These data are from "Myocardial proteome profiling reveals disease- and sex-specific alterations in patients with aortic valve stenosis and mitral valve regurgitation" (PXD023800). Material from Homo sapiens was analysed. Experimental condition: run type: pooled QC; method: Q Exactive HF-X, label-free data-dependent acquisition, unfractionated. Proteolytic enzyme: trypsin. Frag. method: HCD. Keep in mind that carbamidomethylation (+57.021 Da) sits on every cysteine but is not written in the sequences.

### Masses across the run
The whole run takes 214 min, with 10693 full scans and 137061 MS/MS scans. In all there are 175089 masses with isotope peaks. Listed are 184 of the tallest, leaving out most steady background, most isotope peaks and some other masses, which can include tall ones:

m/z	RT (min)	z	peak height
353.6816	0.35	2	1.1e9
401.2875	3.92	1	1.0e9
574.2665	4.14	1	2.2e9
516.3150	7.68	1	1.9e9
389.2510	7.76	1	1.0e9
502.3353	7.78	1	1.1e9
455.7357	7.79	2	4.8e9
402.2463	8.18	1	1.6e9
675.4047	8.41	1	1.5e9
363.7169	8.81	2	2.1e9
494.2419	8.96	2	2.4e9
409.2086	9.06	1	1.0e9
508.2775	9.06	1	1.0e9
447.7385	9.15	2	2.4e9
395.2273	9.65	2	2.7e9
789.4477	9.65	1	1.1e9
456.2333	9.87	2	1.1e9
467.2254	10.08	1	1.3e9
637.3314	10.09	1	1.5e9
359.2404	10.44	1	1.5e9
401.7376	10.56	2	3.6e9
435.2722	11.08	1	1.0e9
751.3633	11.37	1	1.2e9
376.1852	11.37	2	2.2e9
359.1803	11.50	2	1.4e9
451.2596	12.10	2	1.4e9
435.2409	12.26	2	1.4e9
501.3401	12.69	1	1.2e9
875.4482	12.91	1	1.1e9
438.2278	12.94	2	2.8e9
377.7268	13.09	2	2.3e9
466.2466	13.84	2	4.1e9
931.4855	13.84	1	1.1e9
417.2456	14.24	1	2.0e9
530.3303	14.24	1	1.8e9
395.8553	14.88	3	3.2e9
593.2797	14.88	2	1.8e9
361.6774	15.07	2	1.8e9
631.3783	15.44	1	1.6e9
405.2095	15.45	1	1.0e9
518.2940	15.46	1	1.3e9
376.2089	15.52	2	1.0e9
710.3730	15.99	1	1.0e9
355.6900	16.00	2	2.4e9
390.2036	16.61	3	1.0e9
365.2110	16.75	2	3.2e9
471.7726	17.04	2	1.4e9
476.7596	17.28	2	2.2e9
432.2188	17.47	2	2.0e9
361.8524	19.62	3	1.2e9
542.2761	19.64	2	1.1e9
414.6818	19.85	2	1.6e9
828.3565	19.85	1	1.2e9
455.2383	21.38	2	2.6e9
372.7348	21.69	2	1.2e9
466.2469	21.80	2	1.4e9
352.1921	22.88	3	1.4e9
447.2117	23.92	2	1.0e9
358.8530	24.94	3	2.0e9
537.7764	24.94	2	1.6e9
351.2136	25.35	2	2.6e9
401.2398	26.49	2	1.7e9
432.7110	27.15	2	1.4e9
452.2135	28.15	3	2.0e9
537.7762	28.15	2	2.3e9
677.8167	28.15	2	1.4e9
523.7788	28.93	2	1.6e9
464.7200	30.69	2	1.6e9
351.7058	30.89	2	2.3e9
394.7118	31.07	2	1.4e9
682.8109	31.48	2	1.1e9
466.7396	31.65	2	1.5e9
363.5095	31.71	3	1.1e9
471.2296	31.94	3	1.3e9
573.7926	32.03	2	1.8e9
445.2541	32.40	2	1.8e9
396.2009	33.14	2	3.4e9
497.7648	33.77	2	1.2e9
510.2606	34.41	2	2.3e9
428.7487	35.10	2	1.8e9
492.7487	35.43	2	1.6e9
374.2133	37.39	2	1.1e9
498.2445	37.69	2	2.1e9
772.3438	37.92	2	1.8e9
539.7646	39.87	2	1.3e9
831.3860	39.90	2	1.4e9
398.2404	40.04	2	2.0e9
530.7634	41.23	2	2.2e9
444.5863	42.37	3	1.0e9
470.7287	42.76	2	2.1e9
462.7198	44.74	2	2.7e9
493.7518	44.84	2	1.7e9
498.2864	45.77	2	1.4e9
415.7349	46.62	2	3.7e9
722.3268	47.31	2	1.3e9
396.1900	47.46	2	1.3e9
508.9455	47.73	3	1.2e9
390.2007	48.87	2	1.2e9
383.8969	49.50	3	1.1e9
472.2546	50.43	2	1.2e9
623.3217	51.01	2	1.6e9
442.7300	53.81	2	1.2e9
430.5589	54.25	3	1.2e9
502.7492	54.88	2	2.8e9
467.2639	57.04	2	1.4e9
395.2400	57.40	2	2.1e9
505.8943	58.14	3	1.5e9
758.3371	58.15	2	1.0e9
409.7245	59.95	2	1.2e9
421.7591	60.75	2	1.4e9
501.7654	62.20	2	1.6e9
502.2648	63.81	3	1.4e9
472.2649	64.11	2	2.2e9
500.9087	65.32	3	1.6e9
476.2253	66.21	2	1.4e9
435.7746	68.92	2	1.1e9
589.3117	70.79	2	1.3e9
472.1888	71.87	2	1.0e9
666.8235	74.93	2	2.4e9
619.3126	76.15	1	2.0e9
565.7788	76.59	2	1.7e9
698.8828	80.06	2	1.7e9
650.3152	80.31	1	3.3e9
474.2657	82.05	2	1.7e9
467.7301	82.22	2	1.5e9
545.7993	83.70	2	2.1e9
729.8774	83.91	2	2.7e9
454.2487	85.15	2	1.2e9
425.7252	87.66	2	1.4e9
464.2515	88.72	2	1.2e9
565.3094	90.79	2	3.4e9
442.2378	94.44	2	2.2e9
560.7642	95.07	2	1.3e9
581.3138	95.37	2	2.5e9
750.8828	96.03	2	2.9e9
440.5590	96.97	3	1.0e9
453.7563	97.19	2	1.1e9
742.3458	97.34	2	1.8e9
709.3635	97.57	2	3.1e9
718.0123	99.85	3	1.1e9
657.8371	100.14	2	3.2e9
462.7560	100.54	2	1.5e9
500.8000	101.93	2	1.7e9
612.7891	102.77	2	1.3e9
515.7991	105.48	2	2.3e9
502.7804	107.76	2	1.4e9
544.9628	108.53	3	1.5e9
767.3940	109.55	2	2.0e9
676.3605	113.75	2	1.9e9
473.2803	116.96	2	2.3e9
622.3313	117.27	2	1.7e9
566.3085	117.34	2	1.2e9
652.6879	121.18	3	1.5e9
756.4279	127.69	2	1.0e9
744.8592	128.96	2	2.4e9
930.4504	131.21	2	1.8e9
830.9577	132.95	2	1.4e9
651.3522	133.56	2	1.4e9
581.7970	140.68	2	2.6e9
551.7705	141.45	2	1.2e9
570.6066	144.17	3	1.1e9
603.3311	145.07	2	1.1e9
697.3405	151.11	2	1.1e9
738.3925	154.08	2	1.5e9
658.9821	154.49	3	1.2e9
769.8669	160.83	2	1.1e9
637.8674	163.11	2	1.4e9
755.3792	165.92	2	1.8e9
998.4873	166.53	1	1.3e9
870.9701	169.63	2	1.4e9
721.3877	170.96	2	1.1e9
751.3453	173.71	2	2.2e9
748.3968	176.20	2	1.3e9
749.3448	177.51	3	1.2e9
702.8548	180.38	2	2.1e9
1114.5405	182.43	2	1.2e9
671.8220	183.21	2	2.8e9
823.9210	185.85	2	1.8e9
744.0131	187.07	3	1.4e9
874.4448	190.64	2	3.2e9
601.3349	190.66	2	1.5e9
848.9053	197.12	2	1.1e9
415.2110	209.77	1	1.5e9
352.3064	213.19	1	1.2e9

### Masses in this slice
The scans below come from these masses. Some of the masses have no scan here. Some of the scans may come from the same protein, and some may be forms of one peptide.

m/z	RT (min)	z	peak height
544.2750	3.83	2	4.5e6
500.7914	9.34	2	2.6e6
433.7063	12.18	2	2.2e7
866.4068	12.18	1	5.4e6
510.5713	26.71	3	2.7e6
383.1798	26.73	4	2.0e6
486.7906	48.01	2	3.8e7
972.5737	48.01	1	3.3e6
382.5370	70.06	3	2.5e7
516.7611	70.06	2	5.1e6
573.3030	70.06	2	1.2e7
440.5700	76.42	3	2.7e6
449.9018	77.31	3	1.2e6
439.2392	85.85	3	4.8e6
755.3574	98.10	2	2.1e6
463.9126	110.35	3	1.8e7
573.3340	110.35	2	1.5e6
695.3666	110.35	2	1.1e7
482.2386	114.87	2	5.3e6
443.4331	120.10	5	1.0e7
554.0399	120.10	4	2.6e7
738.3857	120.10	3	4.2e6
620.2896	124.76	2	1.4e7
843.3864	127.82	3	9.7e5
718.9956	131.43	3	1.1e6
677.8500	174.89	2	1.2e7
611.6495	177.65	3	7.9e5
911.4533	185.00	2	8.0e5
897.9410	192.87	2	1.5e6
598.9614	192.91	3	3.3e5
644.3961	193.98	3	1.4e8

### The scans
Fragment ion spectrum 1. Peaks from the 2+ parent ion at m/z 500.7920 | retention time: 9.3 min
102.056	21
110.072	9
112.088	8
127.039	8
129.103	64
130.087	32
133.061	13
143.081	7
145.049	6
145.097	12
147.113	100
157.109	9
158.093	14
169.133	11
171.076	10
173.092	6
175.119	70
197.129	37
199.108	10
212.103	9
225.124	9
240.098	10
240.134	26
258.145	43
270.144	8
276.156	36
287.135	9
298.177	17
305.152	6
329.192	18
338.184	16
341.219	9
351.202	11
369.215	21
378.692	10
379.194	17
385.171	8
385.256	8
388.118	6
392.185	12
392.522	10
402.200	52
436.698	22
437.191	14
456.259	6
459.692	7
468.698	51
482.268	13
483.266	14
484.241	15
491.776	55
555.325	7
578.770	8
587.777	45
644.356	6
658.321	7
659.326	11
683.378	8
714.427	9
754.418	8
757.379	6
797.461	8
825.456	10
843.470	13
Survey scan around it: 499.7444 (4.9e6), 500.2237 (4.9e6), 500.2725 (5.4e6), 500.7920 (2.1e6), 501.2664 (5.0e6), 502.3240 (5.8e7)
Fragment ions:
175.119 y1
714.427 y7
843.470 y8
456.259 b4
555.325 b5
683.378 b6
754.418 b7
825.456 b8
157.109 y1-H2O
158.093 y1-NH3
329.192 a3
797.461 a8
491.776 parent-NH3++
102.056 immonium E
112.088 immonium R-NH3
Peptide call: REAVVQAAR picked at isotope +1
Confidence: 99%

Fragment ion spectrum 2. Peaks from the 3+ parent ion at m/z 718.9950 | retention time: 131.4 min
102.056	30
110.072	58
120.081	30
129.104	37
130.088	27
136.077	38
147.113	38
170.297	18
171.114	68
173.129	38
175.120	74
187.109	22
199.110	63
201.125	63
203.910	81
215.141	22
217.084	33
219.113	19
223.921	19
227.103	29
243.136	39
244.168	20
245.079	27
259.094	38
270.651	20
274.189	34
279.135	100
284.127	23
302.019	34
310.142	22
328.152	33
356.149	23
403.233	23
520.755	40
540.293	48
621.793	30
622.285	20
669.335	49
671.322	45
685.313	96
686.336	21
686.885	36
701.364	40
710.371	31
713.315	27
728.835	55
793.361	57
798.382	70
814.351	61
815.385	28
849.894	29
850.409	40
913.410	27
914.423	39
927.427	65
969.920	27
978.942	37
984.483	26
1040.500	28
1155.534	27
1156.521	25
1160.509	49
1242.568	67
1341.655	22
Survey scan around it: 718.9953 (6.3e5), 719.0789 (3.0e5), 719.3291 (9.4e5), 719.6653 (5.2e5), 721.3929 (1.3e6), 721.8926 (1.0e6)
Fragment ions:
175.120 y1
274.189 y2
403.233 y3
540.293 y4
270.651 y4++
669.335 y5
798.382 y6
927.427 y7
1040.500 y8
520.755 y8++
1155.534 y9
1242.568 y10
621.793 y10++
671.322 y11++
728.835 y12++
793.361 y13++
849.894 y14++
914.423 y15++
978.942 y16++
685.313 y17+++
199.110 b2
328.152 b3
814.351 b7
913.410 b8
310.142 b3-H2O
171.114 a2
713.315 parent-NH3+++
187.109 int VS
215.141 int EL-CO
217.084 int ED-CO
227.103 int PE
243.136 int EL
245.079 int ED
259.094 int EE
356.149 int PEE
102.056 immonium E
110.072 immonium H
Peptide call: TPEELEDVSDLEEEHEVR
Confidence: 99%

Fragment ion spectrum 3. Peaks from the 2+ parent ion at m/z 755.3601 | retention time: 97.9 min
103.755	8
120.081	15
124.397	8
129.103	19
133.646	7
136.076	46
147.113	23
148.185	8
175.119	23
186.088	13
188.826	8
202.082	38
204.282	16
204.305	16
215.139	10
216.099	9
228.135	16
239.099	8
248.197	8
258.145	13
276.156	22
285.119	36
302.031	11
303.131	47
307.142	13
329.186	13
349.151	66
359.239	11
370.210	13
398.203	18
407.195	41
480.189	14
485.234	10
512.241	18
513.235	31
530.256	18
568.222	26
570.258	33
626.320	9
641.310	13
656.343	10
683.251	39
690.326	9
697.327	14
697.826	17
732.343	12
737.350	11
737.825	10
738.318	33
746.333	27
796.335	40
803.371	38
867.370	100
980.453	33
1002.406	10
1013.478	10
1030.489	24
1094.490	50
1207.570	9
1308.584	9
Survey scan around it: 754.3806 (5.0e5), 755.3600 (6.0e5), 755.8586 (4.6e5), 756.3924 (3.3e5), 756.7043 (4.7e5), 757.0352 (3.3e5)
Fragment ions:
147.113 y1
307.142 y2
568.222 y4
683.251 y5
796.335 y6
867.370 y7
980.453 y8
1094.490 y9
1207.570 y10
202.082 b2
303.131 b3
530.256 b5
129.103 y1-H2O
803.371 y7-CH4SO
285.119 b3-H2O
398.203 b4-H2O
512.241 b5-H2O
513.235 b5-NH3
626.320 b6-NH3
215.139 int TL
216.099 int NT
228.135 int LN
Peptide call: SNTLNIALDNM(+15.99)CK
Confidence: 99%

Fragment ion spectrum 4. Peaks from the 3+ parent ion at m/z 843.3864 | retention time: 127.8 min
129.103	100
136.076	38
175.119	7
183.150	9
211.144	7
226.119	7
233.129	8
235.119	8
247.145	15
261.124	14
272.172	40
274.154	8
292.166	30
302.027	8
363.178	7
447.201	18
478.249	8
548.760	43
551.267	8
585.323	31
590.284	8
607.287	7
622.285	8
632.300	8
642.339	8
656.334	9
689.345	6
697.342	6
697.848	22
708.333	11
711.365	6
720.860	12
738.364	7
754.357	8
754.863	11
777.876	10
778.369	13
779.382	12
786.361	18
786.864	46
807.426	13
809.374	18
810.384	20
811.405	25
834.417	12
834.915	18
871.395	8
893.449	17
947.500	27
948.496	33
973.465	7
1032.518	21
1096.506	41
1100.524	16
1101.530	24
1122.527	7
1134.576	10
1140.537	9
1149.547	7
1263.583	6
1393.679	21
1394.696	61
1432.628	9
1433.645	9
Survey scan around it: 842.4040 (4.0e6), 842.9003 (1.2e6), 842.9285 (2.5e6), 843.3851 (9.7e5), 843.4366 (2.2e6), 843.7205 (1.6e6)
Fragment ions:
175.119 y1
478.249 y4
607.287 y5
708.333 y6
871.395 y7
1096.506 y10
548.760 y10++
807.426 b8
1140.537 b11
1432.628 b13
1122.527 b11-H2O
136.076 immonium Y
Peptide call: VAHIVTGEMDSYEPGAYTEGVM(+15.99)R
Confidence: 90%

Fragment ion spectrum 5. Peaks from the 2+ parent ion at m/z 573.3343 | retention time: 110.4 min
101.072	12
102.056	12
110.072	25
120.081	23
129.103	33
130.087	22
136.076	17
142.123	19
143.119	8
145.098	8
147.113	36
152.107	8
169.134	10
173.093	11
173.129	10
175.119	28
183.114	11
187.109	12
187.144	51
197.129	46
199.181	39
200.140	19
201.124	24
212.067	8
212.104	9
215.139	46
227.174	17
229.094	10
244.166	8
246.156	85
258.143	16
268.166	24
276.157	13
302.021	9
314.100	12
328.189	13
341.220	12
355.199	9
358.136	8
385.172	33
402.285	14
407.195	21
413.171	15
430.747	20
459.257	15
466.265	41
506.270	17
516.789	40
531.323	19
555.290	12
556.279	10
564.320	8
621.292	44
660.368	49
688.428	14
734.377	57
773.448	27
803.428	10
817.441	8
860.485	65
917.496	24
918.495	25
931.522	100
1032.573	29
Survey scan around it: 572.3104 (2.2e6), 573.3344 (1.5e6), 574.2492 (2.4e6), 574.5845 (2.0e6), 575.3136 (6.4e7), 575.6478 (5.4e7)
Fragment ions:
147.113 y1
402.285 y3
531.323 y4
660.368 y5
773.448 y6
860.485 y7
430.747 y7++
931.522 y8
466.265 y8++
1032.573 y9
516.789 y9++
215.139 b2
129.103 y1-H2O
130.087 y1-NH3
197.129 b2-H2O
268.166 b3-H2O
355.199 b4-H2O
187.144 a2
564.320 parent-H2O++
145.098 int TA-CO
173.093 int TA
173.129 int SL-CO
183.114 int SL-H2O
201.124 int SL
102.056 immonium E
Peptide call: LTASLEEVRK
Confidence: 90%

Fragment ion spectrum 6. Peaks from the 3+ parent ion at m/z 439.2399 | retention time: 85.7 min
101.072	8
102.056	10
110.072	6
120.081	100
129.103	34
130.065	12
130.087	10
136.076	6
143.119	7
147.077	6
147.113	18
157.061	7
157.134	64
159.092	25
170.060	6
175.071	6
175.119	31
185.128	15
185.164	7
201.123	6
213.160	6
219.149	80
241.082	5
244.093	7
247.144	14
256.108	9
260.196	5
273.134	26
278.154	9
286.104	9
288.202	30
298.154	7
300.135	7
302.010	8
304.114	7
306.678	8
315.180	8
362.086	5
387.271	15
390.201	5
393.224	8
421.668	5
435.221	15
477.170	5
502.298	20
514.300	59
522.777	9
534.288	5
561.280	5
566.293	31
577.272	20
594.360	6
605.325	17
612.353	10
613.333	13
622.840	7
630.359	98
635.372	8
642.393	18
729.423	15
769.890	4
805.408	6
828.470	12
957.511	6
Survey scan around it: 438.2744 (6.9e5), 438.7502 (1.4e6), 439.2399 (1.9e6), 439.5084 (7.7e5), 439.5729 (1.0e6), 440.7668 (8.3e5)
Fragment ions:
175.119 y1
288.202 y2
514.300 y4
642.393 y5
828.470 y6
957.511 y7
522.777 y8++
566.293 y9++
622.840 y10++
185.128 b2
157.134 a2
286.104 int SSE-H2O
304.114 int SSE
102.056 immonium E
159.092 immonium W
Peptide call: ALSSEWKPEIR
Confidence: 99%

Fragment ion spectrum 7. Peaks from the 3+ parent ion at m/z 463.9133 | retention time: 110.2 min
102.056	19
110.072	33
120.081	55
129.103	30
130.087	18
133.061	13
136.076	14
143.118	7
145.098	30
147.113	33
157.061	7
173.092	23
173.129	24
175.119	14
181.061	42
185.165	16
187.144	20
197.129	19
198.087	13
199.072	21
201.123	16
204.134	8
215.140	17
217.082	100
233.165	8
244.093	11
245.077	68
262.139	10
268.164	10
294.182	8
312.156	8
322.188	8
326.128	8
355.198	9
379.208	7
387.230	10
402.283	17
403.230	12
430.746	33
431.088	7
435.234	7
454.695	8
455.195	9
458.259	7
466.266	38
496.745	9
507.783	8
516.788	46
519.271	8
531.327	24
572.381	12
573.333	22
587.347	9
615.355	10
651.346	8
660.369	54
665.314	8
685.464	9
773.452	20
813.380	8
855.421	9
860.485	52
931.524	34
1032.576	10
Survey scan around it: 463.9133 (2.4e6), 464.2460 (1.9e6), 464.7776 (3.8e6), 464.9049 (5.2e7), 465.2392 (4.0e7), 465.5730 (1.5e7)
Relative to scan 5, the neutral mass is about 244.06 Da heavier. The two peak together, so the shorter may have broken off the longer in the ion source. Recurring here: scan 5's y5, y6, y7, y7++, y8, y8++, y9 and y9++.
Fragment ions:
147.113 y1
402.283 y3
531.327 y4
660.369 y5
773.452 y6
387.230 y6++
860.485 y7
430.746 y7++
931.524 y8
466.266 y8++
1032.576 y9
516.788 y9++
573.333 y10++
245.077 b2
129.103 y1-H2O
130.087 y1-NH3
507.783 y9-H2O++
217.082 a2
145.098 int TA-CO
173.092 int TA
173.129 int SL-CO
187.144 int LT-CO
197.129 int LT-H2O
201.123 int SL
215.140 int LT
102.056 immonium E
Peptide call: DELTASLEEVRK
Confidence: 99%

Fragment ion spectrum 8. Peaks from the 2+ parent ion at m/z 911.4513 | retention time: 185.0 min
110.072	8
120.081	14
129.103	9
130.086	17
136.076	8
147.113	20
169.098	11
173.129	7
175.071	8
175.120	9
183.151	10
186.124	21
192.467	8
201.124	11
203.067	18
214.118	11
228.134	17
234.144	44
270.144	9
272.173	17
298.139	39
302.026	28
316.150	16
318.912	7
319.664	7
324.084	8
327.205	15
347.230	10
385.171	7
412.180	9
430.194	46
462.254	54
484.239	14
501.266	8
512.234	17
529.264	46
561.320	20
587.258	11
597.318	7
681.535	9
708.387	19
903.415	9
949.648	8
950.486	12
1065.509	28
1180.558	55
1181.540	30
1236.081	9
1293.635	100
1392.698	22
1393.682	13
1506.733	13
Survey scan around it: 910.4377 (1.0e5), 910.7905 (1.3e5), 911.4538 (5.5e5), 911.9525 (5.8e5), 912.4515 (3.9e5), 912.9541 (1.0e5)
Fragment ions:
147.113 y1
234.144 y2
347.230 y3
462.254 y4
561.320 y5
708.387 y6
950.486 y8
1065.509 y9
1180.558 y10
1293.635 y11
1392.698 y12
1506.733 y13
203.067 b2
316.150 b3
430.194 b4
529.264 b5
129.103 y1-H2O
130.086 y1-NH3
298.139 b3-H2O
412.180 b4-H2O
512.234 b5-NH3
175.071 a2
501.266 a5
173.129 int SL-CO
186.124 int NV-CO
201.124 int SL
214.118 int NV
228.134 int LN
327.205 int LNV
120.081 immonium F
Peptide call: S(+27.99)SLNVLDDNQFVDISK
Confidence: 40%
Alternative assignments: SS(+27.99)LNVLDDNQFVDISK - 40%; (+27.99)-SSLNVLDDNQFVDISK - 10%
These differ only in where the modification sits.

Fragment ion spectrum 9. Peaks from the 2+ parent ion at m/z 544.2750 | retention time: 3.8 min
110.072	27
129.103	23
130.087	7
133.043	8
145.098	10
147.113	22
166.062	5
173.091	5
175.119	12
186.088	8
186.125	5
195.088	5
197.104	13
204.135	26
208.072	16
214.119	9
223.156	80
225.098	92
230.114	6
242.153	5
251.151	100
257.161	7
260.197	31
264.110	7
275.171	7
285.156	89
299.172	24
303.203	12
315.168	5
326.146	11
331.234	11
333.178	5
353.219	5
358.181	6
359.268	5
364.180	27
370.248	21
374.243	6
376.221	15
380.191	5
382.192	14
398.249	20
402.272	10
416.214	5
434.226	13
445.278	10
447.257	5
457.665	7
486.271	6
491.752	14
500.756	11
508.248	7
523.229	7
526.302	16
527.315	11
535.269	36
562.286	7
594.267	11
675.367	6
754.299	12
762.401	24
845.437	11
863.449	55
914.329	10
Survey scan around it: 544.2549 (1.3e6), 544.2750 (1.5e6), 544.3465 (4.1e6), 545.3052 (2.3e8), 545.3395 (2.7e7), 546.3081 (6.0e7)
Fragment ions:
147.113 y1
204.135 y2
333.178 y3
434.226 y4
562.286 y5
675.367 y6
762.401 y7
863.449 y8
500.756 y9++
225.098 b2
326.146 b3
129.103 y1-H2O
130.087 y1-NH3
186.125 y2-H2O
315.168 y3-H2O
416.214 y4-H2O
845.437 y8-H2O
491.752 y9-H2O++
508.248 b5-H2O
197.104 a2
535.269 parent-H2O++
110.072 immonium H
Peptide call: SHTSIQTEGK
Confidence: 99%

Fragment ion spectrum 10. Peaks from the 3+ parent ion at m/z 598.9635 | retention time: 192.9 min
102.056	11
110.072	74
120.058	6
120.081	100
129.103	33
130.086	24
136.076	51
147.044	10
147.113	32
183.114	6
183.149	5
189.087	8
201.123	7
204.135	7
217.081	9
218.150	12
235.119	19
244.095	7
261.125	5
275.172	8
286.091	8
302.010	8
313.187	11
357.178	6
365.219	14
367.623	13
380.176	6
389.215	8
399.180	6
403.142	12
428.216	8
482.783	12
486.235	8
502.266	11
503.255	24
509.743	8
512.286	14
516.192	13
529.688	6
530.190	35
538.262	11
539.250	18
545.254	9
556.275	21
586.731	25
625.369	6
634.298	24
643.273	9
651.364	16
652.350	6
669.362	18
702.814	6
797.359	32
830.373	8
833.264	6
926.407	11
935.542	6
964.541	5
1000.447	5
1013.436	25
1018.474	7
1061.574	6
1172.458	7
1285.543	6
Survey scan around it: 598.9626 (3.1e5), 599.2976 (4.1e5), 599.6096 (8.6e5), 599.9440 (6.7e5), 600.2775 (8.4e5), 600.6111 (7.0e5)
Fragment ions:
147.113 y1
204.135 y2
275.172 y3
389.215 y4
503.255 y5
634.298 y6
797.359 y7
399.180 y7++
926.407 y8
1013.436 y9
313.187 b3
556.275 b5
669.362 b6
129.103 y1-H2O
130.086 y1-NH3
486.235 y5-NH3
538.262 b5-H2O
539.250 b5-NH3
357.178 int LQD
428.216 int ALQD
102.056 immonium E
136.076 immonium Y
Peptide call: QALQDLLSEYMNNAGK
Confidence: 99%

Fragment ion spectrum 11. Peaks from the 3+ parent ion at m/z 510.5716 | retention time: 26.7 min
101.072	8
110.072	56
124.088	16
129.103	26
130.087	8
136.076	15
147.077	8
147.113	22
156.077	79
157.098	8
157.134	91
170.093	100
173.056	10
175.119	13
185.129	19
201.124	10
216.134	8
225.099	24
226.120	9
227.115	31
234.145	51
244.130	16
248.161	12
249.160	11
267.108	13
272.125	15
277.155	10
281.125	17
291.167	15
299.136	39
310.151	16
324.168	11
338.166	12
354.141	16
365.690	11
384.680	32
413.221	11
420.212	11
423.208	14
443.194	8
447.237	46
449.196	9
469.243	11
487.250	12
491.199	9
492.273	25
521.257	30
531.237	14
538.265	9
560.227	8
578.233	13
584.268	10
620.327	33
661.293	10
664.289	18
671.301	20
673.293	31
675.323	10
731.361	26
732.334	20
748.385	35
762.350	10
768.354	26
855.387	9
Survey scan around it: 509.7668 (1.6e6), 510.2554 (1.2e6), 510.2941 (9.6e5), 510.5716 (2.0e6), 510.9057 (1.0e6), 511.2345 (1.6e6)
Fragment ions:
156.077 y1
227.115 y2
469.243 y4
584.268 y5
671.301 y6
768.354 y7
384.680 y7++
855.387 y8
673.293 y12++
449.196 y12+++
185.129 b2
538.265 b5
675.323 b6
338.166 b6++
762.350 b7
531.237 b10++
226.120 y4-H2O++
664.289 y12-H2O++
157.134 a2
272.125 int SPS
354.141 int SHE
491.199 int SHEH
110.072 immonium H
Peptide call: AISHEHSPSDLEAH
Confidence: 99%

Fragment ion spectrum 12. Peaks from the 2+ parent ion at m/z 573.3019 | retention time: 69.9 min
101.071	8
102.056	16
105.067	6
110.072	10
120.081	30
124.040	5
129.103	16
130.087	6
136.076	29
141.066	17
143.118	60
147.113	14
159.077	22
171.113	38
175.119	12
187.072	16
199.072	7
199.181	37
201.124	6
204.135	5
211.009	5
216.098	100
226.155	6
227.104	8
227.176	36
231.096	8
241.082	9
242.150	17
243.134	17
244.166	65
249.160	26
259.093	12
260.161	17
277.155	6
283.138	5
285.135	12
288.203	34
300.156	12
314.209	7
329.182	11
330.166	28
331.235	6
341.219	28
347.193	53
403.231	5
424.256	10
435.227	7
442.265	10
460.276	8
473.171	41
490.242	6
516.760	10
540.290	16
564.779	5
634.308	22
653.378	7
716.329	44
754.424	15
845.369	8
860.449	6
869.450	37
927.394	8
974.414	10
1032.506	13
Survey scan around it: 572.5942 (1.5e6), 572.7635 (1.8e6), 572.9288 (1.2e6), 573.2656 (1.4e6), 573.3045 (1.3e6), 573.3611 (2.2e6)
Fragment ions:
175.119 y1
288.203 y2
403.231 y3
540.290 y4
653.378 y5
754.424 y6
869.450 y7
435.227 y7++
1032.506 y8
516.760 y8++
277.155 b2
249.160 a2
110.072 immonium H
136.076 immonium Y
Peptide call: IYDTIHDIR
Confidence: 99%
Another precursor seems to contribute: GLEEPEMDPK [z=2] - y1 147.113, b2 171.113, y2 244.166, b3 300.156, y6 716.329, y7 845.369, y8 974.414

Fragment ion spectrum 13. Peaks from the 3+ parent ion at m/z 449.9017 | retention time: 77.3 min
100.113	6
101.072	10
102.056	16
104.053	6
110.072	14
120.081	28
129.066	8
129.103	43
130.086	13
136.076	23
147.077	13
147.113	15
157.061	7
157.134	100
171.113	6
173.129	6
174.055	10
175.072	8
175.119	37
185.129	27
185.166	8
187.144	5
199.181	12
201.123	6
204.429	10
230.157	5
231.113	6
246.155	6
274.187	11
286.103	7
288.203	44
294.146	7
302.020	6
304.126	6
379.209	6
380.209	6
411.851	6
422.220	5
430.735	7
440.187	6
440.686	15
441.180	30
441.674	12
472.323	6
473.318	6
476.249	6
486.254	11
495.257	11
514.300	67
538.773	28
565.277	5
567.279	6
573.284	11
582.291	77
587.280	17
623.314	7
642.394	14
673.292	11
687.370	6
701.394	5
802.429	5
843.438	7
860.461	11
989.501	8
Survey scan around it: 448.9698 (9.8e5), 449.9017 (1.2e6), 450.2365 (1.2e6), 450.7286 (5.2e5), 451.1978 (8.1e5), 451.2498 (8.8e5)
Compared with scan 6, this peptide measures about 31.99 Da heavier. The peaks in common include that scan's b2, y1, y2, y4 and y5. Shifted by that mass, divided by the ion's charge: that scan's y6 to 860.461, y7 to 989.501, y8++ to 538.773, y9++ to 582.291.
Fragment ions:
175.119 y1
288.203 y2
514.300 y4
642.394 y5
860.461 y6
430.735 y6++
989.501 y7
495.257 y7++
538.773 y8++
582.291 y9++
185.129 b2
843.438 y6-NH3
422.220 y6-NH3++
486.254 y7-H2O++
573.284 y9-H2O++
157.134 a2
147.077 int SS-CO
157.061 int SS-H2O
173.129 int LS-CO
175.072 int SS
201.123 int LS
102.056 immonium E
Peptide call: ALSSEW(+31.99)KPEIR
Confidence: 90%

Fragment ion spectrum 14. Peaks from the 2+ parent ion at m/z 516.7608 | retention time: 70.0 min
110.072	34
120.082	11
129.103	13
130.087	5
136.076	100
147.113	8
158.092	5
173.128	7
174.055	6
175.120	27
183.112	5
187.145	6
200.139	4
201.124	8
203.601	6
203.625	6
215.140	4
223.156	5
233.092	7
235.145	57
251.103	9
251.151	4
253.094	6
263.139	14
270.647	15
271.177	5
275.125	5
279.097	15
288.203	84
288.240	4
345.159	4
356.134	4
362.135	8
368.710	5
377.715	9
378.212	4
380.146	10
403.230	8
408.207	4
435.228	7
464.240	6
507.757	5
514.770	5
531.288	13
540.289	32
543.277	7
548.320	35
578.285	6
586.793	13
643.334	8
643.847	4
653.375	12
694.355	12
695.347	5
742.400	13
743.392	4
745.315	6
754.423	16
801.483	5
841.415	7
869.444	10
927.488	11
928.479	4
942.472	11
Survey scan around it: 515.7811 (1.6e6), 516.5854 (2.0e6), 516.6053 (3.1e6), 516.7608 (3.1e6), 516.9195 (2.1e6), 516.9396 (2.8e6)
Compared with scan 12, the neutral mass is about 113.08 Da lighter. The two peak together, so the shorter may have broken off the longer in the ion source. Shared peaks include that scan's y1, y2, y3, y4, y5, y6, y7 and y7++.
Fragment ions:
175.120 y1
288.203 y2
403.230 y3
540.289 y4
270.647 y4++
653.375 y5
754.423 y6
377.715 y6++
869.444 y7
435.228 y7++
279.097 b2
380.146 b3
745.315 b6
158.092 y1-NH3
271.177 y2-NH3
368.710 y6-H2O++
362.135 b3-H2O
251.103 a2
507.757 parent-H2O++
187.145 int TI-CO
215.140 int TI
223.156 int IH-CO
251.151 int IH
253.094 int HD
110.072 immonium H
136.076 immonium Y
Peptide call: YDTIHDIR
Confidence: 99%

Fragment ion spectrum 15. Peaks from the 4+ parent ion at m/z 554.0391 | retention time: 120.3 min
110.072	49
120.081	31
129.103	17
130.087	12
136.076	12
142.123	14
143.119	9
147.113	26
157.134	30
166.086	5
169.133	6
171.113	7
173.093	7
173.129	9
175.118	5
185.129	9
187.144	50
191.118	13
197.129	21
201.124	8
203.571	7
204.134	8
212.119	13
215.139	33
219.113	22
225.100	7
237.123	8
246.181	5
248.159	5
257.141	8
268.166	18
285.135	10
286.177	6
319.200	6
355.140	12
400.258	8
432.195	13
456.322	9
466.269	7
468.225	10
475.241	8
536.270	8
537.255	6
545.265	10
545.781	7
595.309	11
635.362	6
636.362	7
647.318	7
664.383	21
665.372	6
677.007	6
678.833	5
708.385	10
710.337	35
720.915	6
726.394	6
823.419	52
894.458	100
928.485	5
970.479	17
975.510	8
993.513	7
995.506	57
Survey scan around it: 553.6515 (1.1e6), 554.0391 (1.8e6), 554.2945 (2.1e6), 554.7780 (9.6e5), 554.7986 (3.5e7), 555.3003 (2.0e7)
Compared with scan 11, the neutral mass is about 683.43 Da heavier. The peaks in common include scan 11's b2. Moved by the same mass, divided by the ion's charge: scan 11's y7++ to 726.394 (y13++ here), y12+++ to 677.007 (y18+++ here).
Fragment ions:
147.113 y1
246.181 y2
456.322 y4
726.394 y13++
677.007 y18+++
185.129 b2
129.103 y1-H2O
130.087 y1-NH3
894.458 y16-NH3++
157.134 a2
110.072 immonium H
120.081 immonium F
Peptide call: AISHEHSPSDLEAHFVPLVK
Confidence: 90%
Another precursor seems to contribute: ITALDEFATK [z=2] - b2 215.139, y2 248.159, b3 286.177, y3 319.200, y4 466.269, y5 595.309, y6 710.337, y7 823.419, y9 995.506

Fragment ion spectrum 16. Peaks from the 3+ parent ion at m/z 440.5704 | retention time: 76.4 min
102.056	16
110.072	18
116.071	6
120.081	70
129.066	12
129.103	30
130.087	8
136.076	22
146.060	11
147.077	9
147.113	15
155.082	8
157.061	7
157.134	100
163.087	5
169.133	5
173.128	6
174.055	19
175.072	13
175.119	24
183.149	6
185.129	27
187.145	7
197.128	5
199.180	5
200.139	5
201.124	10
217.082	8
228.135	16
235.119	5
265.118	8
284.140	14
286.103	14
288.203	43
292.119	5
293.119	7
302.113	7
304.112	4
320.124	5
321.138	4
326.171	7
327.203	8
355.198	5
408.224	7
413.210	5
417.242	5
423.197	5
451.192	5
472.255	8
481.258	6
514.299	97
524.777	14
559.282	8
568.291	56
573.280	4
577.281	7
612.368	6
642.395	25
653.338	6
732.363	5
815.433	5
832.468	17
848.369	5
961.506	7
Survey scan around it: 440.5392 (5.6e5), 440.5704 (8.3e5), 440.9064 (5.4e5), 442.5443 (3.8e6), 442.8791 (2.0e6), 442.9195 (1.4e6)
Compared with scan 6, this peptide measures about 3.99 Da heavier. Shared peaks include scan 6's b2, y1, y2, y4 and y5. Shifted by that mass, divided by the ion's charge: that scan's y6 to 832.468, y7 to 961.506, y8++ to 524.777, y9++ to 568.291.
Fragment ions:
175.119 y1
288.203 y2
417.242 y3
514.299 y4
642.395 y5
832.468 y6
961.506 y7
481.258 y7++
524.777 y8++
568.291 y9++
185.129 b2
408.224 y6-NH3++
472.255 y7-H2O++
559.282 y9-H2O++
157.134 a2
147.077 int SS-CO
157.061 int SS-H2O
173.128 int LS-CO
175.072 int SS
201.124 int LS
217.082 int SE
286.103 int SSE-H2O
302.113 int EW(+3.99)-H2O
304.112 int SSE
320.124 int EW(+3.99)
355.198 int KPE
102.056 immonium E
Peptide call: ALSSEW(+3.99)KPEIR
Confidence: 90%

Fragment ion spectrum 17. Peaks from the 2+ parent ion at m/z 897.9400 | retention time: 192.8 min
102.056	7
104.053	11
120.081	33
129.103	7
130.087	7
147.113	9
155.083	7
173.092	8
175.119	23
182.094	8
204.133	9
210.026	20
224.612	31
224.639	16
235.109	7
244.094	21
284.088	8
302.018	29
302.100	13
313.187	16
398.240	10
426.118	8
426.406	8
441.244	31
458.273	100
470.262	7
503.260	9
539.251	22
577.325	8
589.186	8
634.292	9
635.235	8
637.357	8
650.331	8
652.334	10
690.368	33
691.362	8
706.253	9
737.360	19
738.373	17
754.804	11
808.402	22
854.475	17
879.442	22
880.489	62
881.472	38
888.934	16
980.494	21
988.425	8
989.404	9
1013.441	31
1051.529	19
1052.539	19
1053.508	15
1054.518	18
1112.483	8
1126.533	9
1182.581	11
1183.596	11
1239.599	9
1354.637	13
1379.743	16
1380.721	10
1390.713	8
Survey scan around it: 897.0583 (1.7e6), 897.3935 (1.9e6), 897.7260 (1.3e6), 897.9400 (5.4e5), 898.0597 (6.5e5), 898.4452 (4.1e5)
Same neutral mass as scan 10, in a different charge state and at about the same time. Shared peaks include scan 10's b3, y1, y2, y5, y6 and y9.
Fragment ions:
147.113 y1
204.133 y2
503.260 y5
634.292 y6
1013.441 y9
1126.533 y10
1239.599 y11
1354.637 y12
313.187 b3
441.244 b4
129.103 y1-H2O
130.087 y1-NH3
182.094 b2-H2O
539.251 b5-NH3
652.334 b6-NH3
980.494 b9-H2O
888.934 parent-H2O++
470.262 int LQDL
102.056 immonium E
104.053 immonium M
Peptide call: QALQDLLSEYMNNAGK
Confidence: 99%

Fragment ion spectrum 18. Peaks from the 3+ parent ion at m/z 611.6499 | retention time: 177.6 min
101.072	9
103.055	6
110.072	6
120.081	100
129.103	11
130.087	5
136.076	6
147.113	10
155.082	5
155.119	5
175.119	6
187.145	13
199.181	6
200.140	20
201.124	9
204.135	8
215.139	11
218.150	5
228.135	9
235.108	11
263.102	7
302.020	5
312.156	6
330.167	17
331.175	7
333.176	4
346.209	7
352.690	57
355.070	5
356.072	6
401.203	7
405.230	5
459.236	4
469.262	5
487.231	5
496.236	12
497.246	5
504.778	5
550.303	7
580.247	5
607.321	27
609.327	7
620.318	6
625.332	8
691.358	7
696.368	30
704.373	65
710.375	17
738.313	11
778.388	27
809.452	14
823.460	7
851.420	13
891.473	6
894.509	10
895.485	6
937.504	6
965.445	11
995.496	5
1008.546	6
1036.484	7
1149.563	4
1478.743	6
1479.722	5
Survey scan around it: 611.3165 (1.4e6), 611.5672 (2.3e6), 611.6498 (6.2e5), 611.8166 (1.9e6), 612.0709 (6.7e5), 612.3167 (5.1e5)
Fragment ions:
175.119 y1
620.318 y5
691.358 y6
778.388 y7
891.473 y8
228.135 b2
200.140 a2
Peptide call: NIANPTAM(+15.99)LLSASNMLR
Confidence: 90%

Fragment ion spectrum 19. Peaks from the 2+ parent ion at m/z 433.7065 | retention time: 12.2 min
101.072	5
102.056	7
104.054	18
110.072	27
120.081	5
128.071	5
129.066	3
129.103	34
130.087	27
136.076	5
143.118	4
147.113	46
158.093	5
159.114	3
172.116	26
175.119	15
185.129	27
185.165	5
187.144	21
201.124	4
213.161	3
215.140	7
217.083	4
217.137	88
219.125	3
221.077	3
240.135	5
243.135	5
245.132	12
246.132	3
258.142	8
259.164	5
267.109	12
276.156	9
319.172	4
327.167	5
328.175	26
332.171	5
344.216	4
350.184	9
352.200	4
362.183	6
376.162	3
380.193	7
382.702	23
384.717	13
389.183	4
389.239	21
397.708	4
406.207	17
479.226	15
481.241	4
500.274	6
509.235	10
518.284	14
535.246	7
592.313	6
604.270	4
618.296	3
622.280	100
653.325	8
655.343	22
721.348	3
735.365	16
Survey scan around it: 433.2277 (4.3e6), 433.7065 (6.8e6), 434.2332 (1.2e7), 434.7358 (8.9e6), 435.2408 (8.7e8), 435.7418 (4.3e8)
Fragment ions:
175.119 y1
319.172 y3
406.207 y4
535.246 y5
622.280 y6
735.365 y7
245.132 b2
158.093 y1-NH3
389.183 y4-NH3
604.270 y6-H2O
217.137 a2
102.056 immonium E
104.054 immonium M
Peptide call: MISESGSR
Confidence: 99%

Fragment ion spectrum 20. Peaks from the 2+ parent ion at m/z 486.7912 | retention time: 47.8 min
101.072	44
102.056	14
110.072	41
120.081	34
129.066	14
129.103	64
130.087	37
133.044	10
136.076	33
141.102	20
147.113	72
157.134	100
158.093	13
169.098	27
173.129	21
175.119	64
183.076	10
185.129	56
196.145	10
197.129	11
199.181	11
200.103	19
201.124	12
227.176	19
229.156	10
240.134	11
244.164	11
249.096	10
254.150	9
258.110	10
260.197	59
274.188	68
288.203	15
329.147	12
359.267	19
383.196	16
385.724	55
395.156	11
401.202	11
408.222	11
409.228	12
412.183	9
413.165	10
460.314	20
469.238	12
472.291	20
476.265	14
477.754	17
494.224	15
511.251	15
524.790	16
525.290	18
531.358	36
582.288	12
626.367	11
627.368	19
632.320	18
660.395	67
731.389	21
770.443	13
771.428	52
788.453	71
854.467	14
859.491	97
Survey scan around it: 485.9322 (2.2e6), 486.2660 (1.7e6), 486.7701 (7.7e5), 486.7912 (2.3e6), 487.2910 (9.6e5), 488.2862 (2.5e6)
Fragment ions:
147.113 y1
260.197 y2
359.267 y3
460.314 y4
660.395 y6
788.453 y7
859.491 y8
185.129 b2
129.103 y1-H2O
130.087 y1-NH3
770.443 y7-H2O
771.428 y7-NH3
385.724 y7-H2O++
157.134 a2
173.129 int TV-CO
200.103 int AQ
201.124 int TV
258.110 int QE
329.147 int AQE
401.202 int EATV
101.072 immonium Q
102.056 immonium E
Peptide call: IAQEATVLK
Confidence: 99%

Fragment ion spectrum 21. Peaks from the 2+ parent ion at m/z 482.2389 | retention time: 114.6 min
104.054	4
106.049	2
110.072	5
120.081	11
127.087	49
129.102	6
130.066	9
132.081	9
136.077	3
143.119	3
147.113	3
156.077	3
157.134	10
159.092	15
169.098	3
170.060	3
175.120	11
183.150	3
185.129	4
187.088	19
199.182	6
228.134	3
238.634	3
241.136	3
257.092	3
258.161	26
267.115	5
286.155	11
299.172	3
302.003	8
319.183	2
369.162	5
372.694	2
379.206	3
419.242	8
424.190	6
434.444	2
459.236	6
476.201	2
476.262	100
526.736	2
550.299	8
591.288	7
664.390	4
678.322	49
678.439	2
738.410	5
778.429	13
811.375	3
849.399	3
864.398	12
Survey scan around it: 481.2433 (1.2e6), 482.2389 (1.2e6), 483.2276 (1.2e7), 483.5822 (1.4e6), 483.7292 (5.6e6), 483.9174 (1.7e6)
Fragment ions:
175.120 y1
379.206 y3
476.262 y4
238.634 y4++
591.288 y5
678.322 y6
864.398 y7
286.155 b2
459.236 y4-NH3
424.190 y7-NH3++
258.161 a2
120.081 immonium F
159.092 immonium W
Peptide call: VWSDPFGR
Confidence: 99%

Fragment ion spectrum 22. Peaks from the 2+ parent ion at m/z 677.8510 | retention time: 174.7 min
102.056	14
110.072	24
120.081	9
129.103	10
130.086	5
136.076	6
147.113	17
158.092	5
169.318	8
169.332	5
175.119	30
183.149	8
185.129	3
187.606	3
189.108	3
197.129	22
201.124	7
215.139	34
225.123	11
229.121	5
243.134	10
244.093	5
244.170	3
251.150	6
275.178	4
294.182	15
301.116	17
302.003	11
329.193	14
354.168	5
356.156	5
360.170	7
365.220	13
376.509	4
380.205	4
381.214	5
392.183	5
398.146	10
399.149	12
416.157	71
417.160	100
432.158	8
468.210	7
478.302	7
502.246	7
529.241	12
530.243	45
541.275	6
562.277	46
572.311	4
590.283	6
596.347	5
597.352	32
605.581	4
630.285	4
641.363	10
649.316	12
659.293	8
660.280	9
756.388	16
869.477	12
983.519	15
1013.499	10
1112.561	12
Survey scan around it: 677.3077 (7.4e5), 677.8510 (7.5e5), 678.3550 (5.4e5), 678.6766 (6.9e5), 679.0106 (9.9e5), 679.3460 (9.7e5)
Fragment ions:
147.113 y1
294.182 y2
365.220 y3
478.302 y4
641.363 y5
756.388 y6
869.477 y7
983.519 y8
1112.561 y9
243.134 b2
129.103 y1-H2O
130.086 y1-NH3
225.123 b2-H2O
354.168 b3-H2O
468.210 b4-H2O
102.056 a1
215.139 a2
392.183 int LDY
120.081 immonium F
136.076 immonium Y
Peptide call: ELENLDYLAFK
Confidence: 99%

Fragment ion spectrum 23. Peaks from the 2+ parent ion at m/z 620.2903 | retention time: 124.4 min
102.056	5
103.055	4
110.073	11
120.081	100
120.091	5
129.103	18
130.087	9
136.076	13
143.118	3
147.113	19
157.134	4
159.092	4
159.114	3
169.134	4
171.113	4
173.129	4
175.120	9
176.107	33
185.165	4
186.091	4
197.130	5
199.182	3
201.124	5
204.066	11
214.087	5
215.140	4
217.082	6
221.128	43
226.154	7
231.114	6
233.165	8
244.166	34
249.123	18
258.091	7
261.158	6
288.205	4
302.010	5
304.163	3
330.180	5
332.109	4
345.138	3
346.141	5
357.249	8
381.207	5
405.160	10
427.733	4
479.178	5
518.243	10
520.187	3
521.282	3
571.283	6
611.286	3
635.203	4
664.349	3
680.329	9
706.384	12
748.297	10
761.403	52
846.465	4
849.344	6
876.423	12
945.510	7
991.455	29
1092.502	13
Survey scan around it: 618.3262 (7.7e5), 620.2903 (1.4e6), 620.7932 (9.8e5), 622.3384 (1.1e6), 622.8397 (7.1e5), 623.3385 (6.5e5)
Fragment ions:
147.113 y1
244.166 y2
357.249 y3
664.349 y5
761.403 y6
381.207 y6++
876.423 y7
991.455 y8
1092.502 y9
249.123 b2
479.178 b4
129.103 y1-H2O
130.087 y1-NH3
226.154 y2-H2O
231.114 b2-H2O
346.141 b3-H2O
221.128 a2
611.286 parent-H2O++
217.082 int TD
233.165 int FL-CO
258.091 int PC
261.158 int FL
332.109 int TDD
405.160 int PCF
518.243 int PCFL
520.187 int DPCF
120.081 immonium F
Peptide call: FTDDPCFLPK
Confidence: 99%

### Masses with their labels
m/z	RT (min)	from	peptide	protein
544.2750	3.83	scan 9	SHTSIQTEGK	CTNNA3
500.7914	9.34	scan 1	REAVVQAAR picked at isotope +1	CTNNA3
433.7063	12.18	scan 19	MISESGSR	CTNNA3
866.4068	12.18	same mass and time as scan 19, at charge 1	MISESGSR	CTNNA3
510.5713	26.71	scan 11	AISHEHSPSDLEAH	PPP2R1A
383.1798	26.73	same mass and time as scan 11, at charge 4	AISHEHSPSDLEAH	PPP2R1A
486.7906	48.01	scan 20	IAQEATVLK	CTNNA3
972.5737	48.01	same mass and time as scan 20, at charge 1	IAQEATVLK	CTNNA3
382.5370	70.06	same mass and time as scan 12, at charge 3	IYDTIHDIR	CTNNA3
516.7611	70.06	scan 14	YDTIHDIR	CTNNA3
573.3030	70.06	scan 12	IYDTIHDIR	CTNNA3
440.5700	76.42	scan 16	ALSSEW(+3.99)KPEIR	NCAM1
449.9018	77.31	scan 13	ALSSEW(+31.99)KPEIR	NCAM1
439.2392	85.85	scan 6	ALSSEWKPEIR	NCAM1
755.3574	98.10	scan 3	SNTLNIALDNM(+15.99)CK	CTNNA3
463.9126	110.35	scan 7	DELTASLEEVRK	CTNNA3
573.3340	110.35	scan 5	LTASLEEVRK	CTNNA3
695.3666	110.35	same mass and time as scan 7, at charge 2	DELTASLEEVRK	CTNNA3
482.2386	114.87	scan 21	VWSDPFGR	SMIM20
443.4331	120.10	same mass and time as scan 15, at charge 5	AISHEHSPSDLEAHFVPLVK	PPP2R1A
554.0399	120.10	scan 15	AISHEHSPSDLEAHFVPLVK	PPP2R1A
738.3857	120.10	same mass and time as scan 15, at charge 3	AISHEHSPSDLEAHFVPLVK	PPP2R1A
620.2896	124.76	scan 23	FTDDPCFLPK	CTNNA3
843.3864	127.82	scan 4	VAHIVTGEMDSYEPGAYTEGVM(+15.99)R	CTNNA3
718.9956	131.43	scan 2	TPEELEDVSDLEEEHEVR	CTNNA3
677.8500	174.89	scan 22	ELENLDYLAFK	CTNNA3
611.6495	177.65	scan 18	NIANPTAM(+15.99)LLSASNMLR	IDH3B
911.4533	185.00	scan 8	S(+27.99)SLNVLDDNQFVDISK (site uncertain)	CTNNA3
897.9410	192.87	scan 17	QALQDLLSEYMNNAGK	CTNNA3
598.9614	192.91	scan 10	QALQDLLSEYMNNAGK	CTNNA3
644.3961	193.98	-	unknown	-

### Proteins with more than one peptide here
- Scans 1, 2, 3, 4, 5, 7, 8, 9, 10, 12, 14, 17, 19, 20, 22 and 23: 15 peptides of Catenin alpha-3 (CTNNA3, Q9UI47). These scans cover residues 76-96, 108-126, 180-190, 337-352, 356-368, 547-569, 596-611, 613-621, 629-656 and 737-744 of its 895 residues.
- Scans 11 and 15: 2 peptides of Serine/threonine-protein phosphatase 2A 65 kDa regulatory subunit A alpha isoform (PPP2R1A, P30153). These scans cover residues 114-133 of its 589 residues.